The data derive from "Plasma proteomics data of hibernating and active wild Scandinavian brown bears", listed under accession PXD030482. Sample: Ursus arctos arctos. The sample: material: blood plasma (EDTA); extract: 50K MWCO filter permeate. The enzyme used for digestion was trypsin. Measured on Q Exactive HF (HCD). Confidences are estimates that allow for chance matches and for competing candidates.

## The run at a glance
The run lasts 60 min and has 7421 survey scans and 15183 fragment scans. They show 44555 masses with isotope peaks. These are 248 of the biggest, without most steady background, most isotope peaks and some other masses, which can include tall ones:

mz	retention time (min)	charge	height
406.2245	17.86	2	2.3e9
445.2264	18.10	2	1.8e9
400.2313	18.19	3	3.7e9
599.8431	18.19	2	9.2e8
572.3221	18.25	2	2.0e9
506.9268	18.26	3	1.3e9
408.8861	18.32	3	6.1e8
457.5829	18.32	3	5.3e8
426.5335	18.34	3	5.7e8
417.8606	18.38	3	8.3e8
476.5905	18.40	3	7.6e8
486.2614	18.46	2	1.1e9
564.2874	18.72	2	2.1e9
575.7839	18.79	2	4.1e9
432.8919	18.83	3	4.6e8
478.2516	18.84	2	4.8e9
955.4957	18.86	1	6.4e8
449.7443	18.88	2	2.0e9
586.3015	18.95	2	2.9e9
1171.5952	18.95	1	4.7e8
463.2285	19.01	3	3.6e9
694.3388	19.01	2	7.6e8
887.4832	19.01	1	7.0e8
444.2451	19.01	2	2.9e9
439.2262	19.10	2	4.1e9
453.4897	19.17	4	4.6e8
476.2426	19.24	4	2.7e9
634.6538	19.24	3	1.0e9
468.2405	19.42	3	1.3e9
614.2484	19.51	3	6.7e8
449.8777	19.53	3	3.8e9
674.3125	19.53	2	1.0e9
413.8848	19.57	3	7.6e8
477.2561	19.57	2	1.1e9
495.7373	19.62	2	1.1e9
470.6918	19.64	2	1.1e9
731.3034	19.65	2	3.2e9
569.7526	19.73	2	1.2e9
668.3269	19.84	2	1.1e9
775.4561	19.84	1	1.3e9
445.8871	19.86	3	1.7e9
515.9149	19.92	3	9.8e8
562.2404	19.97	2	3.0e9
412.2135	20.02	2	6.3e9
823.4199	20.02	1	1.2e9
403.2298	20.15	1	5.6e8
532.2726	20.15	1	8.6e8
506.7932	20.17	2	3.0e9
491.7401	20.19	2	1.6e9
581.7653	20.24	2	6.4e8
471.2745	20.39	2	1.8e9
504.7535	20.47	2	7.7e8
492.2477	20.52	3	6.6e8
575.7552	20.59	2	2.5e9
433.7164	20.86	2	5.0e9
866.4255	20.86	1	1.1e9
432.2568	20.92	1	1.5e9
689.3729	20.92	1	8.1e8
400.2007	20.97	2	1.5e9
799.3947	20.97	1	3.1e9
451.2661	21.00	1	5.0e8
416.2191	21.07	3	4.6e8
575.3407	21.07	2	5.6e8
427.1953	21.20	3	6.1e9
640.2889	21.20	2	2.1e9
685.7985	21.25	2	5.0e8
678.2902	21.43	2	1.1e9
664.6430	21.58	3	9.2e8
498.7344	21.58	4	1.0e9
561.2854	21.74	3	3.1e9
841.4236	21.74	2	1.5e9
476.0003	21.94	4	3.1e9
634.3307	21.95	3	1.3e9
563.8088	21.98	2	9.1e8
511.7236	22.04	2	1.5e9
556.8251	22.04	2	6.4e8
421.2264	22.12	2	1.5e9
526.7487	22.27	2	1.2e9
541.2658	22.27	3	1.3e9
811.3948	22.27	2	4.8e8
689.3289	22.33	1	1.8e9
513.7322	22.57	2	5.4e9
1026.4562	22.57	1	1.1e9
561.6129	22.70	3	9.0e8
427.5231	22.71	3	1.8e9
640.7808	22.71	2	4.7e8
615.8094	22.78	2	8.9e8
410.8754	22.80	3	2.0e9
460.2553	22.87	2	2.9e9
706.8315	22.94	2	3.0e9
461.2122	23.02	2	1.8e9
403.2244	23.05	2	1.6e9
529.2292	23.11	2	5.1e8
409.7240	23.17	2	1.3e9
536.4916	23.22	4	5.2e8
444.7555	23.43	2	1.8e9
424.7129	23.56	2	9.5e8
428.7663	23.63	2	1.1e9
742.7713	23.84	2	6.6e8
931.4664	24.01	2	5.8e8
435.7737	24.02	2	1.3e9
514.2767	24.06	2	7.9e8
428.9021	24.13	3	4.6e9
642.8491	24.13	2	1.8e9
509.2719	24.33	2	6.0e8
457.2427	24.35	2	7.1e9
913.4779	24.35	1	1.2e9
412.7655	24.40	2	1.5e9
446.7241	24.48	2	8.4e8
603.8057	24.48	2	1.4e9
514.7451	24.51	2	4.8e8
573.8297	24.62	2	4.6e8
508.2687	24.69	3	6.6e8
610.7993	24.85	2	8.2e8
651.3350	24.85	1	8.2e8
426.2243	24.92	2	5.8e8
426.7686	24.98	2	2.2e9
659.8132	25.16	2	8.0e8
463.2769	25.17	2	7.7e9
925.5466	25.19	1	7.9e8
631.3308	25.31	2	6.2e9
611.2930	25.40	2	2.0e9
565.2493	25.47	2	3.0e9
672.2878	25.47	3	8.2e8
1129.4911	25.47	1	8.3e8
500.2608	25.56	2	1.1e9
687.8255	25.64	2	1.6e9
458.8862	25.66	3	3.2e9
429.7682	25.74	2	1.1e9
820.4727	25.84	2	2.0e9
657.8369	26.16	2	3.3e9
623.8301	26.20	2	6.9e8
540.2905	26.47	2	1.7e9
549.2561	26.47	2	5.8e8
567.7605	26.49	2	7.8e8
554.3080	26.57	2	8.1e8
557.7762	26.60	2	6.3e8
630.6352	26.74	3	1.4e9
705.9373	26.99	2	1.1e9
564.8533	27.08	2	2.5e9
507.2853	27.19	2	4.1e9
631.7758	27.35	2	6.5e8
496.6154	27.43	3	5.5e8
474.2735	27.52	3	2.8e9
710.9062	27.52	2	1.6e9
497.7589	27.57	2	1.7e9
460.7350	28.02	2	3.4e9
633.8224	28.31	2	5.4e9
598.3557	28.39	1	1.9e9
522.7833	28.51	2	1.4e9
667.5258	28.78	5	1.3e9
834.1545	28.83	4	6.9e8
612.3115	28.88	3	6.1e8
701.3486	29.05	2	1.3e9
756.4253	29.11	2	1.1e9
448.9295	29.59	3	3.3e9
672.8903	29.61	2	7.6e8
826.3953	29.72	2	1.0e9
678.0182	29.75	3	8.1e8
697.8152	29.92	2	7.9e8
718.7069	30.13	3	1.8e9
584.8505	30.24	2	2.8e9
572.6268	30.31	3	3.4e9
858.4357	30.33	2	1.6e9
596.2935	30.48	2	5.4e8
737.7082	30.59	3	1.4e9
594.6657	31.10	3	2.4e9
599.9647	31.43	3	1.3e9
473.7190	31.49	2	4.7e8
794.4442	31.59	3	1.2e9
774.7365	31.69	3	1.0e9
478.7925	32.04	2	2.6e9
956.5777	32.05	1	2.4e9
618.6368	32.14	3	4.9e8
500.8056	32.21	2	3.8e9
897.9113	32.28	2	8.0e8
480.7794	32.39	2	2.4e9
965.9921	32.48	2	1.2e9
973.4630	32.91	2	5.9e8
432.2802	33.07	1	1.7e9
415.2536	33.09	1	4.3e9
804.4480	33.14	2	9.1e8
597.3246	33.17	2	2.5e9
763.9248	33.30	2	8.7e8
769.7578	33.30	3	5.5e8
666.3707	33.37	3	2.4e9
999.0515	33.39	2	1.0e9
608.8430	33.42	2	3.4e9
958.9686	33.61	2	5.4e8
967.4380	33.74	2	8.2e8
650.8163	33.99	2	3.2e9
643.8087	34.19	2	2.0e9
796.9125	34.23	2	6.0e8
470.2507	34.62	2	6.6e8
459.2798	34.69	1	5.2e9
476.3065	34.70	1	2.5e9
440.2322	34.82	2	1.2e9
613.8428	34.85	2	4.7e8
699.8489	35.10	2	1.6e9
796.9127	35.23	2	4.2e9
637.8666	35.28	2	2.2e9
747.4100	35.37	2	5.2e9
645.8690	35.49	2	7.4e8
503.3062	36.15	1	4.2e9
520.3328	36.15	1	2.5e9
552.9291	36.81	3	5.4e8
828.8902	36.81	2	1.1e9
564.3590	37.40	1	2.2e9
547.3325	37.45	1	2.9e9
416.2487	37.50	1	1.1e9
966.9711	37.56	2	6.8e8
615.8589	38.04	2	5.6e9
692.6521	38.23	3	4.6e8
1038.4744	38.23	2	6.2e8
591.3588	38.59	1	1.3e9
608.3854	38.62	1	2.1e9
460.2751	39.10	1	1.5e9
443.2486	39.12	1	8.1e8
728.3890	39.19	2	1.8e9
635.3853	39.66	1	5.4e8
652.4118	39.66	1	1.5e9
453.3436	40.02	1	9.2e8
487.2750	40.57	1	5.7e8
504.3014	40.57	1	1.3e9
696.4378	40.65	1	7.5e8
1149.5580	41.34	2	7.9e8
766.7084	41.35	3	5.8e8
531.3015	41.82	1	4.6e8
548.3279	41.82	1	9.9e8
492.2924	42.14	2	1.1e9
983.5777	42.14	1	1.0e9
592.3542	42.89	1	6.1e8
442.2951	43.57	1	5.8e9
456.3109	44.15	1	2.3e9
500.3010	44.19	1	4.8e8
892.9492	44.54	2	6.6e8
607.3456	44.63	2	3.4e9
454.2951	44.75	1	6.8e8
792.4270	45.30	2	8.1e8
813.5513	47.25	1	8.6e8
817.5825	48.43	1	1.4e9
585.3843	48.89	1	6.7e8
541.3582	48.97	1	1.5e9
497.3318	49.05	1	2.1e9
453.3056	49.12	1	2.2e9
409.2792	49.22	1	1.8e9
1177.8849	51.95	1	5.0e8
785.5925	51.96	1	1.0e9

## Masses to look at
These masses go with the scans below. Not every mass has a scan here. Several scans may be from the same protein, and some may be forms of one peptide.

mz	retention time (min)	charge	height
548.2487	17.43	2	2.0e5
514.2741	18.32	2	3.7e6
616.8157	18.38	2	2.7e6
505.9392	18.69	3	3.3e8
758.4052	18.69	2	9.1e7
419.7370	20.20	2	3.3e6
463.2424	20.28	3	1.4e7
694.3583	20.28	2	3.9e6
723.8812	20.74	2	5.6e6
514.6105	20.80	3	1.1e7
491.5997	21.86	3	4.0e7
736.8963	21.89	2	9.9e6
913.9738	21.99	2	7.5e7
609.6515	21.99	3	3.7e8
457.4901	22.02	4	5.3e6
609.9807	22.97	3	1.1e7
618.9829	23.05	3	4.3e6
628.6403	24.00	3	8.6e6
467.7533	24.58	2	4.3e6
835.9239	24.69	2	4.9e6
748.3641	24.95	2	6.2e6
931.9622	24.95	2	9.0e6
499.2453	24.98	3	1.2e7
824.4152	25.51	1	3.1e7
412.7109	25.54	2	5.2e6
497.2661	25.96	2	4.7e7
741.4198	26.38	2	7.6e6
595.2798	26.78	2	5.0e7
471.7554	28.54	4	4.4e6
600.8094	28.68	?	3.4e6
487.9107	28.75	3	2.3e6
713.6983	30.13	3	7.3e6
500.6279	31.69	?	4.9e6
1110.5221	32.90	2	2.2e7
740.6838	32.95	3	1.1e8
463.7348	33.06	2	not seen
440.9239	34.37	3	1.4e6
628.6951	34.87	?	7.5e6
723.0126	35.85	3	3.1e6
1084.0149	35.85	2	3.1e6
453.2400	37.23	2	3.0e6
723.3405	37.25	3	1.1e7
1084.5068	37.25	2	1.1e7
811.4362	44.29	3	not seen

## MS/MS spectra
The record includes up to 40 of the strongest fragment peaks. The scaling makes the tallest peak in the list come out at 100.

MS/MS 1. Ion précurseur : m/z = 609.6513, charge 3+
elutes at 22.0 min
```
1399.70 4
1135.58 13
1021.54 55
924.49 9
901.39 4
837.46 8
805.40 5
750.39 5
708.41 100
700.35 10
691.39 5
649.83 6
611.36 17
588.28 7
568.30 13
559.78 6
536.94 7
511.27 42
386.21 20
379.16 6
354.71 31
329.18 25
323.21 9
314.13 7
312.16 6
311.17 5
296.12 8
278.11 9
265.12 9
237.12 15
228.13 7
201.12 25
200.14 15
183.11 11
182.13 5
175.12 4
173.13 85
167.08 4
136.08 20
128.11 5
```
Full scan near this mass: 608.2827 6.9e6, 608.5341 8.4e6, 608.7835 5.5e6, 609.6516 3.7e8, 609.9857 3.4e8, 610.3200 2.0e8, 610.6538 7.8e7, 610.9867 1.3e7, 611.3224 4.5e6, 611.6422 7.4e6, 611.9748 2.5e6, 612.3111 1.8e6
Ranked matches:
1. SIQVTYNPSEPPKPNR, probability 0.99
Ion assignments:
708.41 → y6
173.13 → a2
1021.54 → y9
511.27 → y9²⁺
354.71 → y6²⁺
201.12 → b2
329.18 → b3
136.08 → immonium Y
386.21 → y3
611.36 → y5
237.12 → int. TY-CO
200.14 → int. QV-CO
568.30 → y10²⁺
1135.58 → y10
183.11 → b2-H2O
700.35 → y12²⁺
278.11 → int. YN
924.49 → y8
323.21 → int. PPK
265.12 → int. TY
296.12 → int. PSE-H2O
837.46 → y7
228.13 → int. QV
314.13 → int. PSE
379.16 → int. TYN
649.83 → y11²⁺
312.16 → b3-NH3
559.78 → y10-NH3²⁺
805.40 → y14-NH3²⁺
691.39 → y6-NH3
311.17 → b3-H2O
1399.70 → y12
175.12 → y1

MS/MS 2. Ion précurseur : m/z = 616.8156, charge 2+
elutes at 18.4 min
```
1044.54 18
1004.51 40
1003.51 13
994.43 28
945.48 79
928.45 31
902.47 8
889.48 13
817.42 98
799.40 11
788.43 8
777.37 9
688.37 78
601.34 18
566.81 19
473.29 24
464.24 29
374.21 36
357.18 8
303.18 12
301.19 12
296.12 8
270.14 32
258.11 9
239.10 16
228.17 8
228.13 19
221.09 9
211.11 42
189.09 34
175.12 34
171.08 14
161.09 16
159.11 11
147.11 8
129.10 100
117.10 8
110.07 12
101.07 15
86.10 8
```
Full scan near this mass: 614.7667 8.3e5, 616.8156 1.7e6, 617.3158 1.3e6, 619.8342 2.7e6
Ranked matches:
1. TSVQESQVAQR, probability 0.99
Ion assignments:
817.42 → y7
945.48 → y8
688.37 → y6
374.21 → y3
189.09 → b2
175.12 → y1
270.14 → b3-H2O
928.45 → y8-NH3
464.24 → y8-H2O²⁺
473.29 → y4
228.13 → int. VQ
601.34 → y5
1044.54 → y9
161.09 → a2
101.07 → immonium Q
171.08 → b2-H2O
303.18 → y2
799.40 → y7-H2O
258.11 → int. QE

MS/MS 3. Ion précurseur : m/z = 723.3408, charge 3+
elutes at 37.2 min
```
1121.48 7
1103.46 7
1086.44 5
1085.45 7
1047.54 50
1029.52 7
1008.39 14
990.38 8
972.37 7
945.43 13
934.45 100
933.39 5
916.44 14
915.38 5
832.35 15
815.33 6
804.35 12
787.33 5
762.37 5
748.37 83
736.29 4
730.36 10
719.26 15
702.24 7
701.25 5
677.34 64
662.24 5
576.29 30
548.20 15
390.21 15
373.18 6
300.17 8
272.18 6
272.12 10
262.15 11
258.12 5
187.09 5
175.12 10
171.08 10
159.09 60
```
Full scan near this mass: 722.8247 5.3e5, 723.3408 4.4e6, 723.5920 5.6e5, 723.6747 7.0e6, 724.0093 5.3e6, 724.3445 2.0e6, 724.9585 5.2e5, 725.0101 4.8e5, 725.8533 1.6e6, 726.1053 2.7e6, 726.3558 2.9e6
Ranked matches:
1. TSTPN[+0.9840]GYDNGIIWATWQSR, probability 0.45
2. TSTPNGYDN[+0.9840]GIIWATWQSR, probability 0.45
The site of the modification is ambiguous.
Ion assignments (first sequence):
934.45 → y7
748.37 → y6
677.34 → y5
159.09 → immonium W
1047.54 → y8
576.29 → y4
390.21 → y3
548.20 → int. PN[+0.9840]GYD
1008.39 → b10
916.44 → y7-H2O
262.15 → y2
272.12 → b3-H2O
175.12 → y1
171.08 → b2-H2O
730.36 → y6-H2O
990.38 → b10-H2O
300.17 → int. IW
1121.48 → b11
1103.46 → b11-H2O
1029.52 → y8-H2O
272.18 → int. IW-CO
373.18 → y3-NH3
662.24 → int. PN[+0.9840]GYDN
258.12 → int. WA

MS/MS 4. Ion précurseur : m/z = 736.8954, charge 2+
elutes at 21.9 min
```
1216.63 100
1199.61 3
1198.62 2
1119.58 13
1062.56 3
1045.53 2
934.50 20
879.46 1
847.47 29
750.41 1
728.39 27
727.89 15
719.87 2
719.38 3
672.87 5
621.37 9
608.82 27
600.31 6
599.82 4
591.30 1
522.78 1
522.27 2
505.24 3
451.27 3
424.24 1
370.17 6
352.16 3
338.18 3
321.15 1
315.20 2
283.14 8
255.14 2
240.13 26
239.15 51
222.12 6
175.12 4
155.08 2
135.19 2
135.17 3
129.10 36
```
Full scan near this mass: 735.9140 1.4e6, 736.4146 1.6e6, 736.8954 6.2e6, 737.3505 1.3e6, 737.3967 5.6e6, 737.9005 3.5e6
Ranked matches:
1. QKPGQSPEGLIYR, probability 0.99
Ion assignments:
1216.63 → y11
239.15 → b2-H2O
847.47 → y7
608.82 → y11²⁺
728.39 → parent-NH3²⁺
240.13 → b2-NH3
934.50 → y8
727.89 → parent-H2O²⁺
1119.58 → y10
621.37 → y5
283.14 → int. PGQ
370.17 → int. PGQS
600.31 → y11-NH3²⁺
672.87 → y12²⁺
175.12 → y1
599.82 → y11-H2O²⁺
1062.56 → y9
1199.61 → y11-NH3
338.18 → y2
451.27 → y3
155.08 → int. PG
1045.53 → y9-NH3
1198.62 → y11-H2O
522.27 → b5-NH3
522.78 → y9-H2O²⁺
750.41 → y6
321.15 → y2-NH3
424.24 → y7²⁺

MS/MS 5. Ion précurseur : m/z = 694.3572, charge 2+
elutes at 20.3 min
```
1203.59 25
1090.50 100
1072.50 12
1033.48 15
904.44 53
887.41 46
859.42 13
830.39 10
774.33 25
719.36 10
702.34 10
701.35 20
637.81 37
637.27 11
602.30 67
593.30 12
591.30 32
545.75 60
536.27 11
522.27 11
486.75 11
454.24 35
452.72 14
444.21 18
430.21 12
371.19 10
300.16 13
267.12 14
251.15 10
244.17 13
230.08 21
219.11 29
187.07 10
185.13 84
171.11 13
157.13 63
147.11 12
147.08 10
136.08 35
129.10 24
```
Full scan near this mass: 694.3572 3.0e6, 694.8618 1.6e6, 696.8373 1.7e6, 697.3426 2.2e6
Ranked matches:
1. LAIGEGQQHHLGGA, probability 0.99
Ion assignments:
1090.50 → y11
185.13 → b2
602.30 → y12²⁺
157.13 → a2
545.75 → y11²⁺
904.44 → y9
887.41 → y9-NH3
454.24 → y5
591.30 → y6
1203.59 → y12
444.21 → y9-NH3²⁺
1033.48 → y10
452.72 → y9²⁺
300.16 → int. IGE
171.11 → int. IG
593.30 → y12-H2O²⁺
536.27 → b10²⁺
719.36 → y7
702.34 → y7-NH3
371.19 → int. AIGE
251.15 → int. HL
187.07 → int. GE
147.08 → y2
830.39 → y8-NH3

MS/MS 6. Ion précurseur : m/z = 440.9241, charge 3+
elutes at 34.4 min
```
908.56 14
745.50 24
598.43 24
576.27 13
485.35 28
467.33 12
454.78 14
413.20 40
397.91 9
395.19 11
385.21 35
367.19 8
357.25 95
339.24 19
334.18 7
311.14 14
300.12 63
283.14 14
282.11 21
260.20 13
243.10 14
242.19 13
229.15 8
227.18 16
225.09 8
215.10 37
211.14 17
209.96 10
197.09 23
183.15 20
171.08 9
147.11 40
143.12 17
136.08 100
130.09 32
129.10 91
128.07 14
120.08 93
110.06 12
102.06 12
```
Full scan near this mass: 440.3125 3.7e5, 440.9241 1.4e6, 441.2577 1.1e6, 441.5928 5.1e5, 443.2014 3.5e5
Ranked matches:
1. [+26.0157]-ESGLYFLKPLK, probability 0.90
Ion assignments:
136.08 → immonium Y
357.25 → y3
120.08 → immonium F
129.10 → y1-H2O
300.12 → b3
147.11 → y1
413.20 → b4
215.10 → a2
385.21 → a4
130.09 → y1-NH3
485.35 → y4
745.50 → y6
598.43 → y5
282.11 → b3-H2O
183.15 → int. PL-CO
339.24 → y3-H2O
211.14 → int. PL
283.14 → int. YF-CO
454.78 → y7²⁺
243.10 → b2
908.56 → y7
128.07 → a1
311.14 → int. YF
576.27 → b5
242.19 → y2-H2O
260.20 → y2
102.06 → immonium E
467.33 → y4-H2O
395.19 → b4-H2O
225.09 → b2-H2O
334.18 → int. GLY

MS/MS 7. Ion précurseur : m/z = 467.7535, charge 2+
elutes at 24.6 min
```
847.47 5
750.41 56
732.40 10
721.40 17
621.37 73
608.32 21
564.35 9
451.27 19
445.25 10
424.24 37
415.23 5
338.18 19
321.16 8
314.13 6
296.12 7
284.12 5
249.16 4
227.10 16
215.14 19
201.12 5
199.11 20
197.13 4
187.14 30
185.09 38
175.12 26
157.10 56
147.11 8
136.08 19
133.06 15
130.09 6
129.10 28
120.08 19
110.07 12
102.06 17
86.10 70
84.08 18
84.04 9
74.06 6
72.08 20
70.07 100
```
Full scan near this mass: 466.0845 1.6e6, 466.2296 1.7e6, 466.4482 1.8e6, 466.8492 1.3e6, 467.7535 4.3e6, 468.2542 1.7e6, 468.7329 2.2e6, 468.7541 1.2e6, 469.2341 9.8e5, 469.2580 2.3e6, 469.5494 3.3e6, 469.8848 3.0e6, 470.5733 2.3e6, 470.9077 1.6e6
Compared with scan 4, the neutral mass is about 538.28 Da lighter. The peaks in common include scan 4's y1, y2, y3, y5, y6, y7 and y7²⁺.
Ranked matches:
1. SPEGLIYR, probability 0.99
Ion assignments:
70.07 → immonium P
621.37 → y5
86.10 → immonium L/I
157.10 → a2
750.41 → y6
185.09 → b2
424.24 → y7²⁺
175.12 → y1
199.11 → int. PE-CO
136.08 → immonium Y
451.27 → y3
338.18 → y2
102.06 → immonium E
227.10 → int. PE
732.40 → y6-H2O
84.04 → immonium E-H2O
564.35 → y4
321.16 → y2-NH3
296.12 → b3-H2O
314.13 → b3
284.12 → int. PEG
415.23 → y7-H2O²⁺
847.47 → y7

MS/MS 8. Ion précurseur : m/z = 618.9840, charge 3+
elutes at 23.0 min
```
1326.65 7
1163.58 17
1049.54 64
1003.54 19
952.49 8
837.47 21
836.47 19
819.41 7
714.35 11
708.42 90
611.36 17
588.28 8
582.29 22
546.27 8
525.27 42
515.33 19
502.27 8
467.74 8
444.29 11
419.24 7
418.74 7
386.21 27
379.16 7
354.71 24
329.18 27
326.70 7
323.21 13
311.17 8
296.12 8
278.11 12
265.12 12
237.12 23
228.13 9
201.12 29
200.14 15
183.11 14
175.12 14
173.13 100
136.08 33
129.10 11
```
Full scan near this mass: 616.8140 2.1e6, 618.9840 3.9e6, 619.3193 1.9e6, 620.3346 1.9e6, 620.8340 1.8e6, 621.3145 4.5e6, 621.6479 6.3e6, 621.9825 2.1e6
Against scan 1, the neutral mass is about 28.00 Da heavier. The peaks in common include that scan's b2, b3, y1, y3, y5, y6 and y6²⁺. Shifted by that mass, divided by the ion's charge: that scan's y8 to 952.49, y9 to 1049.54, y9²⁺ to 525.27, y10 to 1163.58, y10²⁺ to 582.29.
Ranked matches:
1. SIQVTYNPS[+27.9949]EPPKPNR, probability 0.90
Ion assignments:
173.13 → a2
708.42 → y6
1049.54 → y9
525.27 → y9²⁺
136.08 → immonium Y
201.12 → b2
329.18 → b3
386.21 → y3
354.71 → y6²⁺
237.12 → int. TY-CO
582.29 → y10²⁺
1163.58 → y10
611.36 → y5
200.14 → int. QV-CO
175.12 → y1
183.11 → b2-H2O
323.21 → int. PPK
278.11 → int. YN
265.12 → int. TY
714.35 → y12²⁺
228.13 → int. QV
952.49 → y8
311.17 → b3-H2O
467.74 → y8-H2O²⁺
1326.65 → y11
379.16 → int. TYN

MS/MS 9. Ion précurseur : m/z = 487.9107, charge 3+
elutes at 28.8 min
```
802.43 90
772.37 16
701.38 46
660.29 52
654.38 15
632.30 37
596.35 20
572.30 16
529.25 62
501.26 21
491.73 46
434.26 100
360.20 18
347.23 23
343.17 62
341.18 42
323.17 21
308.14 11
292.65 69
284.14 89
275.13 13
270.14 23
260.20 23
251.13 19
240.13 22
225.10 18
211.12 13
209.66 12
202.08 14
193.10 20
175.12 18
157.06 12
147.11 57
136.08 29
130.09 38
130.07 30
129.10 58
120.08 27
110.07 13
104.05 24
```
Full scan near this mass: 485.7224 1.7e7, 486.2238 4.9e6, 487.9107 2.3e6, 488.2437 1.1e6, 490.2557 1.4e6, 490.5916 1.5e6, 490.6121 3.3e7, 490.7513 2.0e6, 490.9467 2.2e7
Ranked matches:
1. ARDWMTD[-18.0106]GISSLK, probability 0.80
Ion assignments:
434.26 → y4
802.43 → y8
343.17 → b3
529.25 → b4
129.10 → y1-H2O
147.11 → y1
660.29 → b5
701.38 → y7
130.09 → y1-NH3
632.30 → a5
104.05 → immonium M
260.20 → y2
347.23 → y3
501.26 → a4
211.12 → b2-NH3

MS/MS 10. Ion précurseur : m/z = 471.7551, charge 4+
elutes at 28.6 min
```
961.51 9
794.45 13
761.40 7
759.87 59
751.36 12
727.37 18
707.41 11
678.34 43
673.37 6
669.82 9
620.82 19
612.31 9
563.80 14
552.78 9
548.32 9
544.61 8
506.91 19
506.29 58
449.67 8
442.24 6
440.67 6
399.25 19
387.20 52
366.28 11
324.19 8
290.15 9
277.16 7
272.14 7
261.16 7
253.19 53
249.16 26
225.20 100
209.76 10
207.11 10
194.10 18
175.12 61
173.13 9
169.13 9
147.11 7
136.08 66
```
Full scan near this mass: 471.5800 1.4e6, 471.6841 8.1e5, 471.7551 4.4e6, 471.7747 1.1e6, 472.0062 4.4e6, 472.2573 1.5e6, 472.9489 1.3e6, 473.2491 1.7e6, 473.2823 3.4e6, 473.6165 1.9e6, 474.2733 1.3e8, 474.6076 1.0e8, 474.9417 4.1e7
Ranked matches:
1. [+26.0157]-LLIYDNDKRPSGVPDR, probability 0.85
Ion assignments:
225.20 → a2
136.08 → immonium Y
175.12 → y1
759.87 → y13²⁺
506.29 → y9²⁺
253.19 → b2
387.20 → y3
678.34 → y12²⁺
249.16 → int. IY-CO
506.91 → y13³⁺
620.82 → y11²⁺
727.37 → y7
194.10 → y3²⁺
563.80 → y10²⁺
751.36 → y13-NH3²⁺
366.28 → b3
669.82 → y12-NH3²⁺
290.15 → y2
612.31 → y6-H2O
544.61 → y14³⁺
272.14 → y2-H2O
277.16 → int. IY
442.24 → y8²⁺

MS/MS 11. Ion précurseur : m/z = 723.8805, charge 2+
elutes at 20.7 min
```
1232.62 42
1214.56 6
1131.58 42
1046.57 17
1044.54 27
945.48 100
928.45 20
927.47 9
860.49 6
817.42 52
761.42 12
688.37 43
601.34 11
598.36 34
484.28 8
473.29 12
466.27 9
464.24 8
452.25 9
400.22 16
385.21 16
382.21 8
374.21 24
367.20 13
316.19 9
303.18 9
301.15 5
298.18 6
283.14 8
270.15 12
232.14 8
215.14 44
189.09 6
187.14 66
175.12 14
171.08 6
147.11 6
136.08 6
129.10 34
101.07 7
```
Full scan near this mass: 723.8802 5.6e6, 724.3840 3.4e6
Relative to scan 2, the neutral mass is about 214.13 Da heavier. The peaks in common include scan 2's y2, y3, y4, y5, y6, y7, y8 and y9.
Ranked matches:
1. TLTSVQESQVAQR, probability 0.99
Ion assignments:
945.48 → y8
187.14 → a2
817.42 → y7
215.14 → b2
688.37 → y6
1232.62 → y11
1131.58 → y10
1044.54 → y9
374.21 → y3
928.45 → y8-NH3
385.21 → b4-H2O
175.12 → y1
473.29 → y4
601.34 → y5
316.19 → b3
927.47 → y8-H2O
303.18 → y2
464.24 → y8-H2O²⁺
484.28 → b5-H2O
101.07 → immonium Q
298.18 → b3-H2O
171.08 → int. TS-H2O
189.09 → int. TS

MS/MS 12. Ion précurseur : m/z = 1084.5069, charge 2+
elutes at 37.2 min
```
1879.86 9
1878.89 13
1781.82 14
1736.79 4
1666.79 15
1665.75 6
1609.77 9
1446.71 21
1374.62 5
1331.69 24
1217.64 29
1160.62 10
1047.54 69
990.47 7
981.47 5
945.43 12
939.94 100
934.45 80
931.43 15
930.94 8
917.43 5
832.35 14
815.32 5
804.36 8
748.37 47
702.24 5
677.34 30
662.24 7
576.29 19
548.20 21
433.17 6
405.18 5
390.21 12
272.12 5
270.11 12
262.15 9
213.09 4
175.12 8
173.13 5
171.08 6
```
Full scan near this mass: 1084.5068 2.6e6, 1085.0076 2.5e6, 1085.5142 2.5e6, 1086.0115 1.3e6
Ranked matches:
1. TSTPN[+0.9840]GYDNGIIWATWQSR, probability 0.99
Ion assignments:
939.94 → y16²⁺
934.45 → y7
1047.54 → y8
748.37 → y6
677.34 → y5
1217.64 → y10
1331.69 → y11
548.20 → int. PN[+0.9840]GYD
1446.71 → y12
576.29 → y4
1666.79 → y14
931.43 → y16-NH3²⁺
1781.82 → y15
1878.89 → y16
270.11 → int. PN[+0.9840]G
390.21 → y3
1160.62 → y9
1609.77 → y13
262.15 → y2
175.12 → y1
930.94 → y16-H2O²⁺
990.47 → y17²⁺
662.24 → int. PN[+0.9840]GYDN
171.08 → b2-H2O
433.17 → int. PN[+0.9840]GY
981.47 → y17-H2O²⁺
917.43 → y7-NH3
272.12 → b3-H2O
213.09 → int. PN[+0.9840]

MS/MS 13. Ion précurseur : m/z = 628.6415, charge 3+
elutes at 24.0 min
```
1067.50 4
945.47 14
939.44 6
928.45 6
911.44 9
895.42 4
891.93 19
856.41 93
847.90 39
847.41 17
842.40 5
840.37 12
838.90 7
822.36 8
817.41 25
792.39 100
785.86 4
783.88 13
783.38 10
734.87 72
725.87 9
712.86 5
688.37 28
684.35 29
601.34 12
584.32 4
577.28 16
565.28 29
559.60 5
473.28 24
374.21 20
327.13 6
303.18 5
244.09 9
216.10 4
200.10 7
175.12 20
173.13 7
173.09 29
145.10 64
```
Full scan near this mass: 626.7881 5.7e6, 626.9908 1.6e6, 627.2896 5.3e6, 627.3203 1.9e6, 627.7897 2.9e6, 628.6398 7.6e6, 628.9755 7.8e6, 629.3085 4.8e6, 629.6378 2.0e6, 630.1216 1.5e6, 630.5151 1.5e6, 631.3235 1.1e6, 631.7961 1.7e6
Ranked matches: none found

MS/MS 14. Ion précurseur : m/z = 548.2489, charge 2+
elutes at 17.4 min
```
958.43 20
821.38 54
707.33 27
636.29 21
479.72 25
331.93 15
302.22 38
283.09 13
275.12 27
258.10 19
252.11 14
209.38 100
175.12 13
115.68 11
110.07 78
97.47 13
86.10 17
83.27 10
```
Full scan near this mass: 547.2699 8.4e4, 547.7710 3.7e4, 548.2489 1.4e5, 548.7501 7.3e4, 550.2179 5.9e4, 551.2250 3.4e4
Ranked matches:
1. HHNAPGFC[+57.0215]R, probability 0.99
Ion assignments:
110.07 → immonium H
821.38 → y7
275.12 → b2
707.33 → y6
479.72 → y8²⁺
636.29 → y5
958.43 → y8
252.11 → int. HN
175.12 → y1

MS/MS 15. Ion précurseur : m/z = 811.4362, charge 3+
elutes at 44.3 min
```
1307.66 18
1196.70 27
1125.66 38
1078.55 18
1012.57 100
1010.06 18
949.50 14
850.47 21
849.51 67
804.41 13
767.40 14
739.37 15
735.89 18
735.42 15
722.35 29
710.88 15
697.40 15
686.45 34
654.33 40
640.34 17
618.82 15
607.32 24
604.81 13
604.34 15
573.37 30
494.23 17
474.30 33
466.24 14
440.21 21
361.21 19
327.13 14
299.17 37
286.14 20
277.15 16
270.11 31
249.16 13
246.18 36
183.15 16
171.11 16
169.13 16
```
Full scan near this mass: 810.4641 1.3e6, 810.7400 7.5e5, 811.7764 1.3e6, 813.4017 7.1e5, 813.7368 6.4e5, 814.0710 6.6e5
Ranked matches: none found

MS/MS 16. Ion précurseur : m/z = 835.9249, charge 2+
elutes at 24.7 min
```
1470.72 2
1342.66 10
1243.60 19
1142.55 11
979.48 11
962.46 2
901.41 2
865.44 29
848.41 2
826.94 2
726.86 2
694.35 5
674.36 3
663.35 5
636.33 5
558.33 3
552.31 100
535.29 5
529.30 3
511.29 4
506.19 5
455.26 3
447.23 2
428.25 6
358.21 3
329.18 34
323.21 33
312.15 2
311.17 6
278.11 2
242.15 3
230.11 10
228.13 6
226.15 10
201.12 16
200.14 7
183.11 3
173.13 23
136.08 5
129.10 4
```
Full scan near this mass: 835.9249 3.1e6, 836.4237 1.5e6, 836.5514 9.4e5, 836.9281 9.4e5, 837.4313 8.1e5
Compared with scan 1, the neutral mass is about 156.10 Da lighter. Recurring here: scan 1's b2 and b3. Shifted by that mass: scan 1's y3 to 230.11 (y2 here), y5 to 455.26 (y4 here), y6 to 552.31 (y5 here), y9 to 865.44 (y8 here), y10 to 979.48 (y9 here).
Ranked matches:
1. SIQVTYNPSEPPKPN, probability 0.99
Ion assignments:
552.31 → y5
329.18 → b3
323.21 → int. PPK
865.44 → y8
173.13 → a2
1243.60 → y11
201.12 → b2
979.48 → y9
1142.55 → y10
226.15 → int. PK
230.11 → y2
1342.66 → y12
200.14 → int. QV-CO
428.25 → b4
311.17 → b3-H2O
228.13 → int. QV
136.08 → immonium Y
535.29 → y5-NH3
636.33 → int. PSEPPK
663.35 → y6-H2O
511.29 → b5-H2O
242.15 → int. IQ
455.26 → y4
529.30 → b5
183.11 → b2-H2O
358.21 → y3
726.86 → y13-H2O²⁺
312.15 → b3-NH3
962.46 → y9-NH3
848.41 → y8-NH3
1470.72 → y13
278.11 → int. YN

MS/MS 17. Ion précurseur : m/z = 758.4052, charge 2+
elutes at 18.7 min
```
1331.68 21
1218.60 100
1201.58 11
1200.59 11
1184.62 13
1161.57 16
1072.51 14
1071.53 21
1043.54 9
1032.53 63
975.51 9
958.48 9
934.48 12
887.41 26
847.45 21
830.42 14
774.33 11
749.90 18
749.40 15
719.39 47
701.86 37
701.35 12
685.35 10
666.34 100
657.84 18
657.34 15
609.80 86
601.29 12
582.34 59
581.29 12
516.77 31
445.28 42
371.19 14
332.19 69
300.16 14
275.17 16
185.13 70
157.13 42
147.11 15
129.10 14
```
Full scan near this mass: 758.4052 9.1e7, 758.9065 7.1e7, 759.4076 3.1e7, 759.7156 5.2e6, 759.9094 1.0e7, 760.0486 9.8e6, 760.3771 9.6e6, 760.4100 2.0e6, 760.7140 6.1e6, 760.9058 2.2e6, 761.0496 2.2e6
Against scan 5, this peptide measures about 128.10 Da heavier. Recurring here: scan 5's b2. Moved by the same mass: scan 5's y2 to 275.17 (y3 here), y5 to 582.34 (y6 here), y6 to 719.39 (y7 here), y7 to 847.45 (y8 here), y9 to 1032.53 (y10 here).
Ranked matches:
1. LAIGEGQQHHLGGAK, probability 0.99
Ion assignments:
666.34 → y13²⁺
1218.60 → y12
609.80 → y12²⁺
185.13 → b2
332.19 → y4
1032.53 → y10
582.34 → y6
719.39 → y7
445.28 → y5
157.13 → a2
701.86 → y14²⁺
516.77 → y10²⁺
1331.68 → y13
1071.53 → b10
847.45 → y8
657.84 → y13-NH3²⁺
749.90 → parent-NH3²⁺
1161.57 → y11
275.17 → y3
657.34 → y13-H2O²⁺
147.11 → y1
749.40 → parent-H2O²⁺
830.42 → y8-NH3
129.10 → y1-H2O
371.19 → int. AIGE
300.16 → int. IGE
1184.62 → b11
601.29 → y12-NH3²⁺
581.29 → y11²⁺
934.48 → b9
1201.58 → y12-NH3
1200.59 → y12-H2O
685.35 → b14²⁺
958.48 → y9-NH3
1043.54 → a10
975.51 → y9

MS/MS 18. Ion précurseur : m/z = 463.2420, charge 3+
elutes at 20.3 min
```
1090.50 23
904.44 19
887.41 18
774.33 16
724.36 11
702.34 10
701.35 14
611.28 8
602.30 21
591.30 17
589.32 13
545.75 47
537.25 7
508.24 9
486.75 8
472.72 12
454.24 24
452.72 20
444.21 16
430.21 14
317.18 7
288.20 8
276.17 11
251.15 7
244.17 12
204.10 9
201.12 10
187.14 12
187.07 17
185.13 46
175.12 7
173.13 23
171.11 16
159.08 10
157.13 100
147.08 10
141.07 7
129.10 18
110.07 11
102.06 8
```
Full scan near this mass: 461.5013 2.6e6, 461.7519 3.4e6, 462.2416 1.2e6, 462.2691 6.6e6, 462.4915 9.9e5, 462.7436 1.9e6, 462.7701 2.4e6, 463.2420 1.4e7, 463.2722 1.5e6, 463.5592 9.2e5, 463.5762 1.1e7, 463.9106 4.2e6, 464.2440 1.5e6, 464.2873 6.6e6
The same neutral mass as scan 5, in a different charge state and at about the same time. The peaks in common include that scan's y2, y5, y6, y9, y9²⁺, y11, y11²⁺ and y12²⁺.
Ranked matches:
1. LAIGEGQQHHLGGA, probability 0.99
Ion assignments:
157.13 → a2
545.75 → y11²⁺
185.13 → b2
454.24 → y5
1090.50 → y11
602.30 → y12²⁺
452.72 → y9²⁺
904.44 → y9
887.41 → y9-NH3
591.30 → y6
187.07 → int. GE
171.11 → int. IG
444.21 → y9-NH3²⁺
110.07 → immonium H
159.08 → int. GE-CO
702.34 → y7-NH3
147.08 → y2
204.10 → y3
508.24 → y10-H2O²⁺
102.06 → immonium E
317.18 → y4
251.15 → int. HL
537.25 → y11-NH3²⁺

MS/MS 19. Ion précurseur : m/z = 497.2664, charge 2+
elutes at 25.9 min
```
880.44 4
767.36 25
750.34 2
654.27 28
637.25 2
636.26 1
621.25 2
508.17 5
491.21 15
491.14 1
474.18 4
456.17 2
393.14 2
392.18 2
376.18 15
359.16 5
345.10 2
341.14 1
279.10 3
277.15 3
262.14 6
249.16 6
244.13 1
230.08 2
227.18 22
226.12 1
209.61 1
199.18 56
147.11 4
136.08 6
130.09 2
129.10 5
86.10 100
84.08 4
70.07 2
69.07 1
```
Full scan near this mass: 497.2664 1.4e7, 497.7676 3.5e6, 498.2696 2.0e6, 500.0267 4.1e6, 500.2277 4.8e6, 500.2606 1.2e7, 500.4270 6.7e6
Ranked matches:
1. LLIYDNDK, probability 0.99
Ion assignments:
86.10 → immonium L/I
199.18 → a2
654.27 → y5
767.36 → y6
227.18 → b2
376.18 → y3
491.21 → y4
262.14 → y2
249.16 → int. IY-CO
136.08 → immonium Y
129.10 → y1-H2O
359.16 → y3-NH3
508.17 → int. YDND
474.18 → y4-NH3
147.11 → y1
84.08 → immonium K-NH3
880.44 → y7
277.15 → int. IY
279.10 → int. YD
345.10 → int. DND
637.25 → y5-NH3
392.18 → int. IYD
393.14 → int. YDN
230.08 → int. DN
750.34 → y6-NH3
130.09 → y1-NH3
636.26 → y5-H2O
244.13 → y2-H2O

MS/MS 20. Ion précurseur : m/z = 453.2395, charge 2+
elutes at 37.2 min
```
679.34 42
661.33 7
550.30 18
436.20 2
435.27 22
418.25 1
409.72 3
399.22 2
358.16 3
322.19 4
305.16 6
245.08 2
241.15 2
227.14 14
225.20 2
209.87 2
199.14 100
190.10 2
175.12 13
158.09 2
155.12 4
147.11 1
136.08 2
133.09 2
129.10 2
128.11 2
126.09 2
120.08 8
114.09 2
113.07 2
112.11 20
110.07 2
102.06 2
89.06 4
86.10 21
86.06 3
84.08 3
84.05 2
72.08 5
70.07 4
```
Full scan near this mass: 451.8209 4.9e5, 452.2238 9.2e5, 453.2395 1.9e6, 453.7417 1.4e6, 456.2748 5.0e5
Ranked matches:
1. [+26.0157]-SLEDLFR, probability 0.70
Ion assignments:
199.14 → a2
679.34 → y5
435.27 → y3
86.10 → immonium L/I
550.30 → y4
227.14 → b2
175.12 → y1
120.08 → immonium F
661.33 → y5-H2O
305.16 → y2-NH3
322.19 → y2
86.06 → a1
358.16 → int. LED
158.09 → y1-NH3
245.08 → int. ED
84.05 → immonium E-H2O
102.06 → immonium E
418.25 → y3-NH3

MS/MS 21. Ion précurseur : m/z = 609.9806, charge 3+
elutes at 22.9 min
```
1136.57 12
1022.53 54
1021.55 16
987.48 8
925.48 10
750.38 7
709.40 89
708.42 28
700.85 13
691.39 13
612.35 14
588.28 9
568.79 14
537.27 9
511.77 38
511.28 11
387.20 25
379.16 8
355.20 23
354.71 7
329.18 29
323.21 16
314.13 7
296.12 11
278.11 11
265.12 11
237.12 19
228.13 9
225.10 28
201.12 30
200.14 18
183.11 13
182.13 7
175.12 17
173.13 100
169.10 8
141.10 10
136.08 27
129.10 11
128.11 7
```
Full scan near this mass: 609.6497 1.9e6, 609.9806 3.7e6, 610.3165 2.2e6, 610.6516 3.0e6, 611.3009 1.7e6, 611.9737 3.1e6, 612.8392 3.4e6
Compared with scan 1, this peptide measures about 0.99 Da heavier. Recurring here: that scan's b2, b3 and y1. Shifted by that mass, divided by the ion's charge: that scan's y3 to 387.20, y5 to 612.35, y6 to 709.40, y6²⁺ to 355.20, y8 to 925.48.
Ranked matches:
1. SIQVTYNPSEPPKPN[+0.9840]R, probability 0.98
Ion assignments:
173.13 → a2
709.40 → y6
1022.53 → y9
511.77 → y9²⁺
201.12 → b2
329.18 → b3
136.08 → immonium Y
387.20 → y3
355.20 → y6²⁺
237.12 → int. TY-CO
200.14 → int. QV-CO
175.12 → y1
323.21 → int. PPK
568.79 → y10²⁺
612.35 → y5
183.11 → b2-H2O
700.85 → y12²⁺
1136.57 → y10
278.11 → int. YN
296.12 → int. PSE-H2O
265.12 → int. TY
925.48 → y8
228.13 → int. QV
379.16 → int. TYN
314.13 → int. PSE
750.38 → y13²⁺

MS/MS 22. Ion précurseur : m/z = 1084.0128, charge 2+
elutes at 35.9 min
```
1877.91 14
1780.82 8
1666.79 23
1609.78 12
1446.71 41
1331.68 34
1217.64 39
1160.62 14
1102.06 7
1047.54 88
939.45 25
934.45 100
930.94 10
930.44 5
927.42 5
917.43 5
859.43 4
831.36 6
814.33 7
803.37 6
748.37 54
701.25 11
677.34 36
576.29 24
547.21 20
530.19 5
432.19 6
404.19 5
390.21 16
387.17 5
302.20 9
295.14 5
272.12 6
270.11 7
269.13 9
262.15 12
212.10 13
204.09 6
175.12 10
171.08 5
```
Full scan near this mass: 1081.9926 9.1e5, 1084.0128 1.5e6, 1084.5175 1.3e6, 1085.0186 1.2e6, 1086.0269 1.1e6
Relative to scan 12, this peptide measures about 0.99 Da lighter. Shared peaks include scan 12's y7, y8, y9, y10, y11, y12, y13 and y14. Moved by the same mass, divided by the ion's charge: scan 12's y16 to 1877.91, y16²⁺ to 939.45.
Ranked matches:
1. TSTPNGYDNGIIWATWQSR, probability 0.99
Ion assignments:
934.45 → y7
1047.54 → y8
748.37 → y6
1446.71 → y12
1217.64 → y10
677.34 → y5
1331.68 → y11
939.45 → y16²⁺
576.29 → y4
1666.79 → y14
547.21 → int. PNGYD
390.21 → y3
1160.62 → y9
1877.91 → y16
212.10 → int. PN
262.15 → y2
1609.78 → y13
930.94 → y16-NH3²⁺
175.12 → y1
269.13 → int. PNG
432.19 → int. PNGY
272.12 → b3-H2O
930.44 → y16-H2O²⁺
171.08 → b2-H2O
917.43 → y7-NH3

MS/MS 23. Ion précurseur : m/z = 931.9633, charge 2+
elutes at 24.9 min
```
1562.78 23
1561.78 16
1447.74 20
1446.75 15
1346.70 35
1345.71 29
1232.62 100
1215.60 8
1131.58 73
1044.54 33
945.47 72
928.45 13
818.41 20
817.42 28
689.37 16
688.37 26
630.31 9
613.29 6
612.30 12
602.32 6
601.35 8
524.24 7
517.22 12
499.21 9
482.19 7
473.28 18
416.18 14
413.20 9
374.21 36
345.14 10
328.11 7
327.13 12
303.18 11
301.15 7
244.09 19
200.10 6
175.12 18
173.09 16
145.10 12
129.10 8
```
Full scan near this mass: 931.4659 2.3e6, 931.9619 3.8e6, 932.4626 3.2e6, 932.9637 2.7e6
Ranked matches:
1. TAQDTLTSVQESQVAQR via the M+1 peak, probability 0.90
Ion assignments:
1232.62 → y11
1131.58 → y10
945.47 → y8
374.21 → y3
1346.70 → y12+i
1044.54 → y9
1345.71 → y12
817.42 → y7
688.37 → y6
1562.78 → y14+i
244.09 → int. QD
473.28 → y4
175.12 → y1
173.09 → b2
1561.78 → y14
1446.75 → y13
416.18 → b4
928.45 → y8-NH3
327.13 → int. QDT-H2O
145.10 → a2
517.22 → b5
612.30 → b6-H2O
303.18 → y2
345.14 → int. QDT
499.21 → b5-H2O
630.31 → b6
1215.60 → y11-NH3
601.35 → y5
301.15 → b3
200.10 → int. AQ
613.29 → b6-NH3

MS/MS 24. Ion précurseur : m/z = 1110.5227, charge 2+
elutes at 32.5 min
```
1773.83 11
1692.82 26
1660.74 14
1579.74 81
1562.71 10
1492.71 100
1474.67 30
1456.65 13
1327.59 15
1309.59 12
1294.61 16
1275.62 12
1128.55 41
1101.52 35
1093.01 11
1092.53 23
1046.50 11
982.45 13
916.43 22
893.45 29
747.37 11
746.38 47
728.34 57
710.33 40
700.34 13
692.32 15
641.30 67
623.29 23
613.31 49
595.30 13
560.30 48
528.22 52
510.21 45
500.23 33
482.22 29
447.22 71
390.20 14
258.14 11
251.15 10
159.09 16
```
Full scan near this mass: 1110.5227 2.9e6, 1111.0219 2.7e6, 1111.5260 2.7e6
Ranked matches:
1. EGFGHLSPTGNTEFWLGNEK, probability 0.90
Ion assignments:
1492.71 → y13
1579.74 → y14
447.22 → y4
641.30 → b6
728.34 → b7
528.22 → b5
613.31 → a6
560.30 → y5
746.38 → y6
510.21 → b5-H2O
710.33 → b7-H2O
1101.52 → parent-H2O²⁺
500.23 → a5
1474.67 → b14
893.45 → y7
1692.82 → y15
623.29 → b6-H2O
1294.61 → y11
159.09 → immonium W
1327.59 → b13
390.20 → y3
1660.74 → b15
700.34 → a7
1456.65 → b14-H2O
1309.59 → b13-H2O
1773.83 → b16
258.14 → y2-H2O
1562.71 → y14-NH3
251.15 → int. HL

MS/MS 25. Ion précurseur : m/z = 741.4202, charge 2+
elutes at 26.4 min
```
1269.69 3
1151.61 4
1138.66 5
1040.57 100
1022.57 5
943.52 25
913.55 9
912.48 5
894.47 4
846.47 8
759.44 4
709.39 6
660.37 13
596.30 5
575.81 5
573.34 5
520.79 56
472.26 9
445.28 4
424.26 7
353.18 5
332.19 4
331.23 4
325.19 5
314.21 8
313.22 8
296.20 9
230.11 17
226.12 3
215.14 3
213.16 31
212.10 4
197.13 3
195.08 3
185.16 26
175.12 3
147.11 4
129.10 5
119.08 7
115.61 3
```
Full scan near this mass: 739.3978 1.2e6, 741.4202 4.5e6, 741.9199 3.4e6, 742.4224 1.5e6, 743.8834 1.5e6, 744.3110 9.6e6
Ranked matches:
1. VLTQPPSVSGALGQK, probability 0.99
Ion assignments:
1040.57 → y11
520.79 → y11²⁺
213.16 → b2
185.16 → a2
943.52 → y10
230.11 → int. TQ
660.37 → y7
472.26 → y10²⁺
296.20 → b3-H2O
846.47 → y9
314.21 → b3
424.26 → b4-H2O
573.34 → y6
1022.57 → y11-H2O
575.81 → y12-H2O²⁺
129.10 → y1-H2O
1151.61 → y12-NH3
332.19 → y3
212.10 → int. TQ-H2O
759.44 → y8
445.28 → y4
147.11 → y1
226.12 → int. QP
197.13 → int. LT-H2O
215.14 → int. LT
1269.69 → y13

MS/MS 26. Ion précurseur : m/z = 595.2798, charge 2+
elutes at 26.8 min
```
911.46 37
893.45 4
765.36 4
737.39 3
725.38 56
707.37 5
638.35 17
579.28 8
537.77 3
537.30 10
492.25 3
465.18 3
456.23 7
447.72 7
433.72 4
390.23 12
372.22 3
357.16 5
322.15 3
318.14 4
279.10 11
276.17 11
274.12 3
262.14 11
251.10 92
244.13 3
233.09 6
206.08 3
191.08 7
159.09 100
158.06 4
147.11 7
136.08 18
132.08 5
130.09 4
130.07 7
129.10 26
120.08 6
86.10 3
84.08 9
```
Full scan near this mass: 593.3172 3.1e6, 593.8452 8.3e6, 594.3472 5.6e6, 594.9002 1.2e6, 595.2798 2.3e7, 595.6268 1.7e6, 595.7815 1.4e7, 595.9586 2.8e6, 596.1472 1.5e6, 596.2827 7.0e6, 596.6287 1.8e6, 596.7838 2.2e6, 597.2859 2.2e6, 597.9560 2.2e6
Ranked matches:
1. DYWSTFKDK, probability 0.99
Ion assignments:
159.09 → immonium W
251.10 → a2
725.38 → y6
911.46 → y7
129.10 → y1-H2O
136.08 → immonium Y
638.35 → y5
390.23 → y3
276.17 → int. FK
279.10 → b2
262.14 → y2
537.30 → y4
84.08 → immonium K-NH3
447.72 → y7-NH3²⁺
456.23 → y7²⁺
147.11 → y1
120.08 → immonium F
707.37 → y6-H2O
130.09 → y1-NH3
893.45 → y7-H2O
372.22 → y3-H2O
465.18 → b3
244.13 → y2-H2O
492.25 → int. TFKD
274.12 → int. WS
537.77 → y8²⁺

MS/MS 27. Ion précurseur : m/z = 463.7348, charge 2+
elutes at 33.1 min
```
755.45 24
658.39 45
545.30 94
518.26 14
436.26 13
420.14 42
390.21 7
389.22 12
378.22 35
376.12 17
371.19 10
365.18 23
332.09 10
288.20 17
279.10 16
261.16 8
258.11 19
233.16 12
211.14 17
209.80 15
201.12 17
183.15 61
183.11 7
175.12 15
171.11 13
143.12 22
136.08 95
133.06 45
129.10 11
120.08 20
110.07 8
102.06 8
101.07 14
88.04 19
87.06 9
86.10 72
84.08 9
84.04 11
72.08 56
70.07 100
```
Ranked matches:
1. FLQEIYN, probability 0.35
Ion assignments:
136.08 → immonium Y
86.10 → immonium L/I
133.06 → y1
120.08 → immonium F
279.10 → y2-NH3
101.07 → immonium Q
518.26 → b4
233.16 → a2
389.22 → b3
84.04 → immonium E-H2O
371.19 → int. LQE
87.06 → immonium N
261.16 → b2
102.06 → immonium E

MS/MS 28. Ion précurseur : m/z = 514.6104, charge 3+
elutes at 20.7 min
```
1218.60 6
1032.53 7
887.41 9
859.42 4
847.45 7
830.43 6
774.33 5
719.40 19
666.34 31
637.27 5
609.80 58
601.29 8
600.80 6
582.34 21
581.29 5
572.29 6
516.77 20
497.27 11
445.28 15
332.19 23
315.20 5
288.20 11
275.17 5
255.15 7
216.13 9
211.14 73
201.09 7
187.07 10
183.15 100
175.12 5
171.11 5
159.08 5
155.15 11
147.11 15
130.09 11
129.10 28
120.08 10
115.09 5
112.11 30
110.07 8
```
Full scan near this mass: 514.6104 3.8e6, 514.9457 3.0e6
Against scan 17, this peptide measures about 26.01 Da heavier. Recurring here: scan 17's y7, y8, y10, y10²⁺, y11²⁺, y12, y12²⁺ and y13²⁺. Moved by the same mass: that scan's b2 to 211.14.
Ranked matches:
1. [+26.0157]-LAIGEGQQHHLGGAK, probability 0.80
Ion assignments:
183.15 → a2
211.14 → b2
609.80 → y12²⁺
666.34 → y13²⁺
112.11 → a1
129.10 → y1-H2O
332.19 → y4
582.34 → y6
516.77 → y10²⁺
719.40 → y7
445.28 → y5
147.11 → y1
130.09 → y1-NH3
187.07 → int. GE
110.07 → immonium H
601.29 → y12-NH3²⁺
1032.53 → y10
847.45 → y8
572.29 → y11-H2O²⁺
600.80 → y12-H2O²⁺
830.43 → y8-NH3
1218.60 → y12
275.17 → y3
159.08 → int. GE-CO
171.11 → int. IG
581.29 → y11²⁺

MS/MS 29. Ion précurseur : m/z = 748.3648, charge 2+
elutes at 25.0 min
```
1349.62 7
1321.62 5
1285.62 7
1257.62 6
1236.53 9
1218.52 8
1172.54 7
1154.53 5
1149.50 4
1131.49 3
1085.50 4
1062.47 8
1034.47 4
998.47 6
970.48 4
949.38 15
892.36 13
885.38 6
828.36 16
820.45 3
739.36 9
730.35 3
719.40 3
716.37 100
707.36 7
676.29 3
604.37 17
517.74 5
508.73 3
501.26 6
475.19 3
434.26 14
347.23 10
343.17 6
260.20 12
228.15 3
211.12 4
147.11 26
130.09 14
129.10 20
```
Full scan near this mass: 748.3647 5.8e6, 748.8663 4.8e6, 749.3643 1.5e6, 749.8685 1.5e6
Ranked matches:
1. ARDWM[+15.9949]TDGISSLK, probability 0.98
Ion assignments:
716.37 → parent-CH4SO²⁺
147.11 → y1
129.10 → y1-H2O
604.37 → y6
828.36 → b7-CH4SO
949.38 → b8
434.26 → y4
130.09 → y1-NH3
892.36 → b7
260.20 → y2
347.23 → y3
1236.53 → b11
739.36 → parent-H2O²⁺
1062.47 → b9
1218.52 → b11-H2O
1172.54 → b11-CH4SO
1349.62 → b12
1285.62 → b12-CH4SO
998.47 → b9-CH4SO
343.17 → b3
885.38 → b8-CH4SO
1321.62 → a12
211.12 → b2-NH3
1034.47 → a9
1085.50 → b10-CH4SO
1149.50 → b10
676.29 → b5
820.45 → y8
475.19 → b8²⁺
719.40 → y7
1131.49 → b10-H2O
228.15 → b2

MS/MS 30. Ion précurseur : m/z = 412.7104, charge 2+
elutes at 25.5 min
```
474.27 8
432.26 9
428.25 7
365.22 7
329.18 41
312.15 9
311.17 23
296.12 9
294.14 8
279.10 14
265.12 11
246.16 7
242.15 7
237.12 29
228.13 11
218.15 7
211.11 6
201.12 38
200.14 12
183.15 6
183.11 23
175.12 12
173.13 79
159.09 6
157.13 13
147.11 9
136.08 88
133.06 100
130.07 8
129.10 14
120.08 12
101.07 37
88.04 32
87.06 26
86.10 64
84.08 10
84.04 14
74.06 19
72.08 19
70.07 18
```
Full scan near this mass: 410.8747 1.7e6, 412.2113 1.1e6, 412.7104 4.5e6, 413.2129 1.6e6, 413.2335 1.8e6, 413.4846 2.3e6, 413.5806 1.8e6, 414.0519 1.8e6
Against scan 16, the neutral mass is about 846.43 Da lighter. Recurring here: scan 16's b2, b3 and b4. Shifted by that mass: that scan's y9 to 133.06 (y1 here), y10 to 296.12 (y2 here).
Ranked matches:
1. SIQVTYN, probability 0.98
Ion assignments:
133.06 → y1
136.08 → immonium Y
173.13 → a2
86.10 → immonium L/I
329.18 → b3
201.12 → b2
101.07 → immonium Q
237.12 → int. TY-CO
87.06 → immonium N
311.17 → b3-H2O
183.11 → b2-H2O
72.08 → immonium V
74.06 → immonium T
279.10 → y2-NH3
84.04 → immonium Q-NH3
200.14 → int. QV-CO
228.13 → int. QV
265.12 → int. TY
312.15 → b3-NH3
296.12 → y2
242.15 → int. IQ
428.25 → b4

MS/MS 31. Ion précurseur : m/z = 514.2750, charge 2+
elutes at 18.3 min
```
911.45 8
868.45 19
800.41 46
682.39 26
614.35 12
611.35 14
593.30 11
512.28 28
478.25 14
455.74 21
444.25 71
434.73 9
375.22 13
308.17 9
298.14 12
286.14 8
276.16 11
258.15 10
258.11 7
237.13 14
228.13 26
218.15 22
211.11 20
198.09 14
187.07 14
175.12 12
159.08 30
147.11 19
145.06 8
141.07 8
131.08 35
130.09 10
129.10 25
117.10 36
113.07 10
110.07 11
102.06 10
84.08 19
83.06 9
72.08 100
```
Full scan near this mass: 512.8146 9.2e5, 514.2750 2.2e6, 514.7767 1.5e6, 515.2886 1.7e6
Ranked matches:
1. VQGEVAPEAK, probability 0.99
Ion assignments:
72.08 → immonium V
444.25 → y4
800.41 → y8
159.08 → int. GE-CO
228.13 → b2
129.10 → y1-H2O
218.15 → y2
455.74 → y9-H2O²⁺
211.11 → b2-NH3
147.11 → y1
84.08 → immonium K-NH3
187.07 → int. GE
614.35 → y6
298.14 → int. APE
258.15 → y5²⁺
130.09 → y1-NH3
102.06 → immonium E
286.14 → int. GEV
911.45 → y9-NH3

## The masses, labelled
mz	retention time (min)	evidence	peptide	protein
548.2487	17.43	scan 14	HHNAPGFC[+57.0215]R	HRG
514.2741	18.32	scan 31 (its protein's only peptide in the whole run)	VQGEVAPEAK	LGALS1 (rests on one peptide)
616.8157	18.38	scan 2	TSVQESQVAQR	APOC3
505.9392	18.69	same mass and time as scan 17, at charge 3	LAIGEGQQHHLGGAK	FGG
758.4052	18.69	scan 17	LAIGEGQQHHLGGAK	FGG
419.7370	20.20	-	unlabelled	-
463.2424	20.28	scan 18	LAIGEGQQHHLGGA	FGG
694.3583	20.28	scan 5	LAIGEGQQHHLGGA	FGG
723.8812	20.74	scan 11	TLTSVQESQVAQR	APOC3
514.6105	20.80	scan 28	[+26.0157]-LAIGEGQQHHLGGAK (uncertain)	FGG, if the peptide is right
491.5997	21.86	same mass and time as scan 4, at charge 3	QKPGQSPEGLIYR	Ig-like domain-containing protein (A0A452TSB7)
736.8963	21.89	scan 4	QKPGQSPEGLIYR	Ig-like domain-containing protein (A0A452TSB7)
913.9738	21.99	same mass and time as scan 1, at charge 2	SIQVTYNPSEPPKPNR	FGG
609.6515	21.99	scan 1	SIQVTYNPSEPPKPNR	FGG
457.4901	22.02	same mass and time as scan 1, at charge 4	SIQVTYNPSEPPKPNR	FGG
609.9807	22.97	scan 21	SIQVTYNPSEPPKPN[+0.9840]R	FGG
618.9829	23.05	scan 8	SIQVTYNPS[+27.9949]EPPKPNR	FGG
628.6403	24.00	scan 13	unlabelled	-
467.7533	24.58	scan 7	SPEGLIYR	Ig-like domain-containing protein (A0A452TSB7)
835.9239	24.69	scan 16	SIQVTYNPSEPPKPN	FGG
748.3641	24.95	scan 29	ARDWM[+15.9949]TDGISSLK	APOC3
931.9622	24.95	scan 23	TAQDTLTSVQESQVAQR via the M+1 peak	APOC3
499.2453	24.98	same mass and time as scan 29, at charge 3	ARDWM[+15.9949]TDGISSLK	APOC3
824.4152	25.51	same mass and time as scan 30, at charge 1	SIQVTYN	FGG
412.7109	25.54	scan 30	SIQVTYN	FGG
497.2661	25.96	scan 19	LLIYDNDK	Ig-like domain-containing protein (A0A452QHI1)
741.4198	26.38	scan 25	VLTQPPSVSGALGQK	Ig-like domain-containing protein (A0A452QHI1)
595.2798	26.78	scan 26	DYWSTFKDK	APOC3
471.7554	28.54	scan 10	[+26.0157]-LLIYDNDKRPSGVPDR	Ig-like domain-containing protein (A0A452QHI1)
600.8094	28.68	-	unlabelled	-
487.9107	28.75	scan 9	ARDWMTD[-18.0106]GISSLK (uncertain)	APOC3, if the peptide is right
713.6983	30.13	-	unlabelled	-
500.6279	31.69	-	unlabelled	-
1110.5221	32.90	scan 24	EGFGHLSPTGNTEFWLGNEK	FGG
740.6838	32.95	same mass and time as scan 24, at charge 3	EGFGHLSPTGNTEFWLGNEK	FGG
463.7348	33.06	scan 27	FLQEIYN (only a guess)	FGG, if the peptide is right
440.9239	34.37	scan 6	[+26.0157]-ESGLYFLKPLK	FGG
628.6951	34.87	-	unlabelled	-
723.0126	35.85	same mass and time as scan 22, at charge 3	TSTPNGYDNGIIWATWQSR	FGG
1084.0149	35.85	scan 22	TSTPNGYDNGIIWATWQSR	FGG
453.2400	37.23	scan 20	[+26.0157]-SLEDLFR (uncertain)	FGG, if the peptide is right
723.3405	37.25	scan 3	TSTPN[+0.9840]GYDNGIIWATWQSR (site uncertain)	FGG
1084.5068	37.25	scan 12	TSTPN[+0.9840]GYDNGIIWATWQSR	FGG
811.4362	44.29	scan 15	unlabelled	-

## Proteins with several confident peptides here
- Scans 1, 3, 5, 6, 8, 12, 16, 17, 18, 21, 22, 24 and 30: 8 peptides of Fibrinogen gamma chain (FGG, A0A452RFM3, Ursus americanus). These scans cover residues 89-104, 189-199, 239-258, 383-401 and 418-432 of its 437 residues. Scans 20, 27 and 28 may belong here too.
- Scans 2, 11, 23, 26 and 29: 5 peptides of Apolipoprotein C-III (APOC3, A0A452S109, Ursus americanus). These scans cover residues 42-80 of its 100 residues. Scan 9 may belong here too.
- Scans 4 and 7: 2 peptides of Ig-like domain-containing protein (A0A452TSB7, Ursus maritimus). These scans cover residues 63-75 of its 151 residues.
- Scans 10, 19 and 25: 3 peptides of Ig-like domain-containing protein (A0A452QHI1, Ursus americanus). These scans cover residues 22-36 and 66-81 of its 153 residues.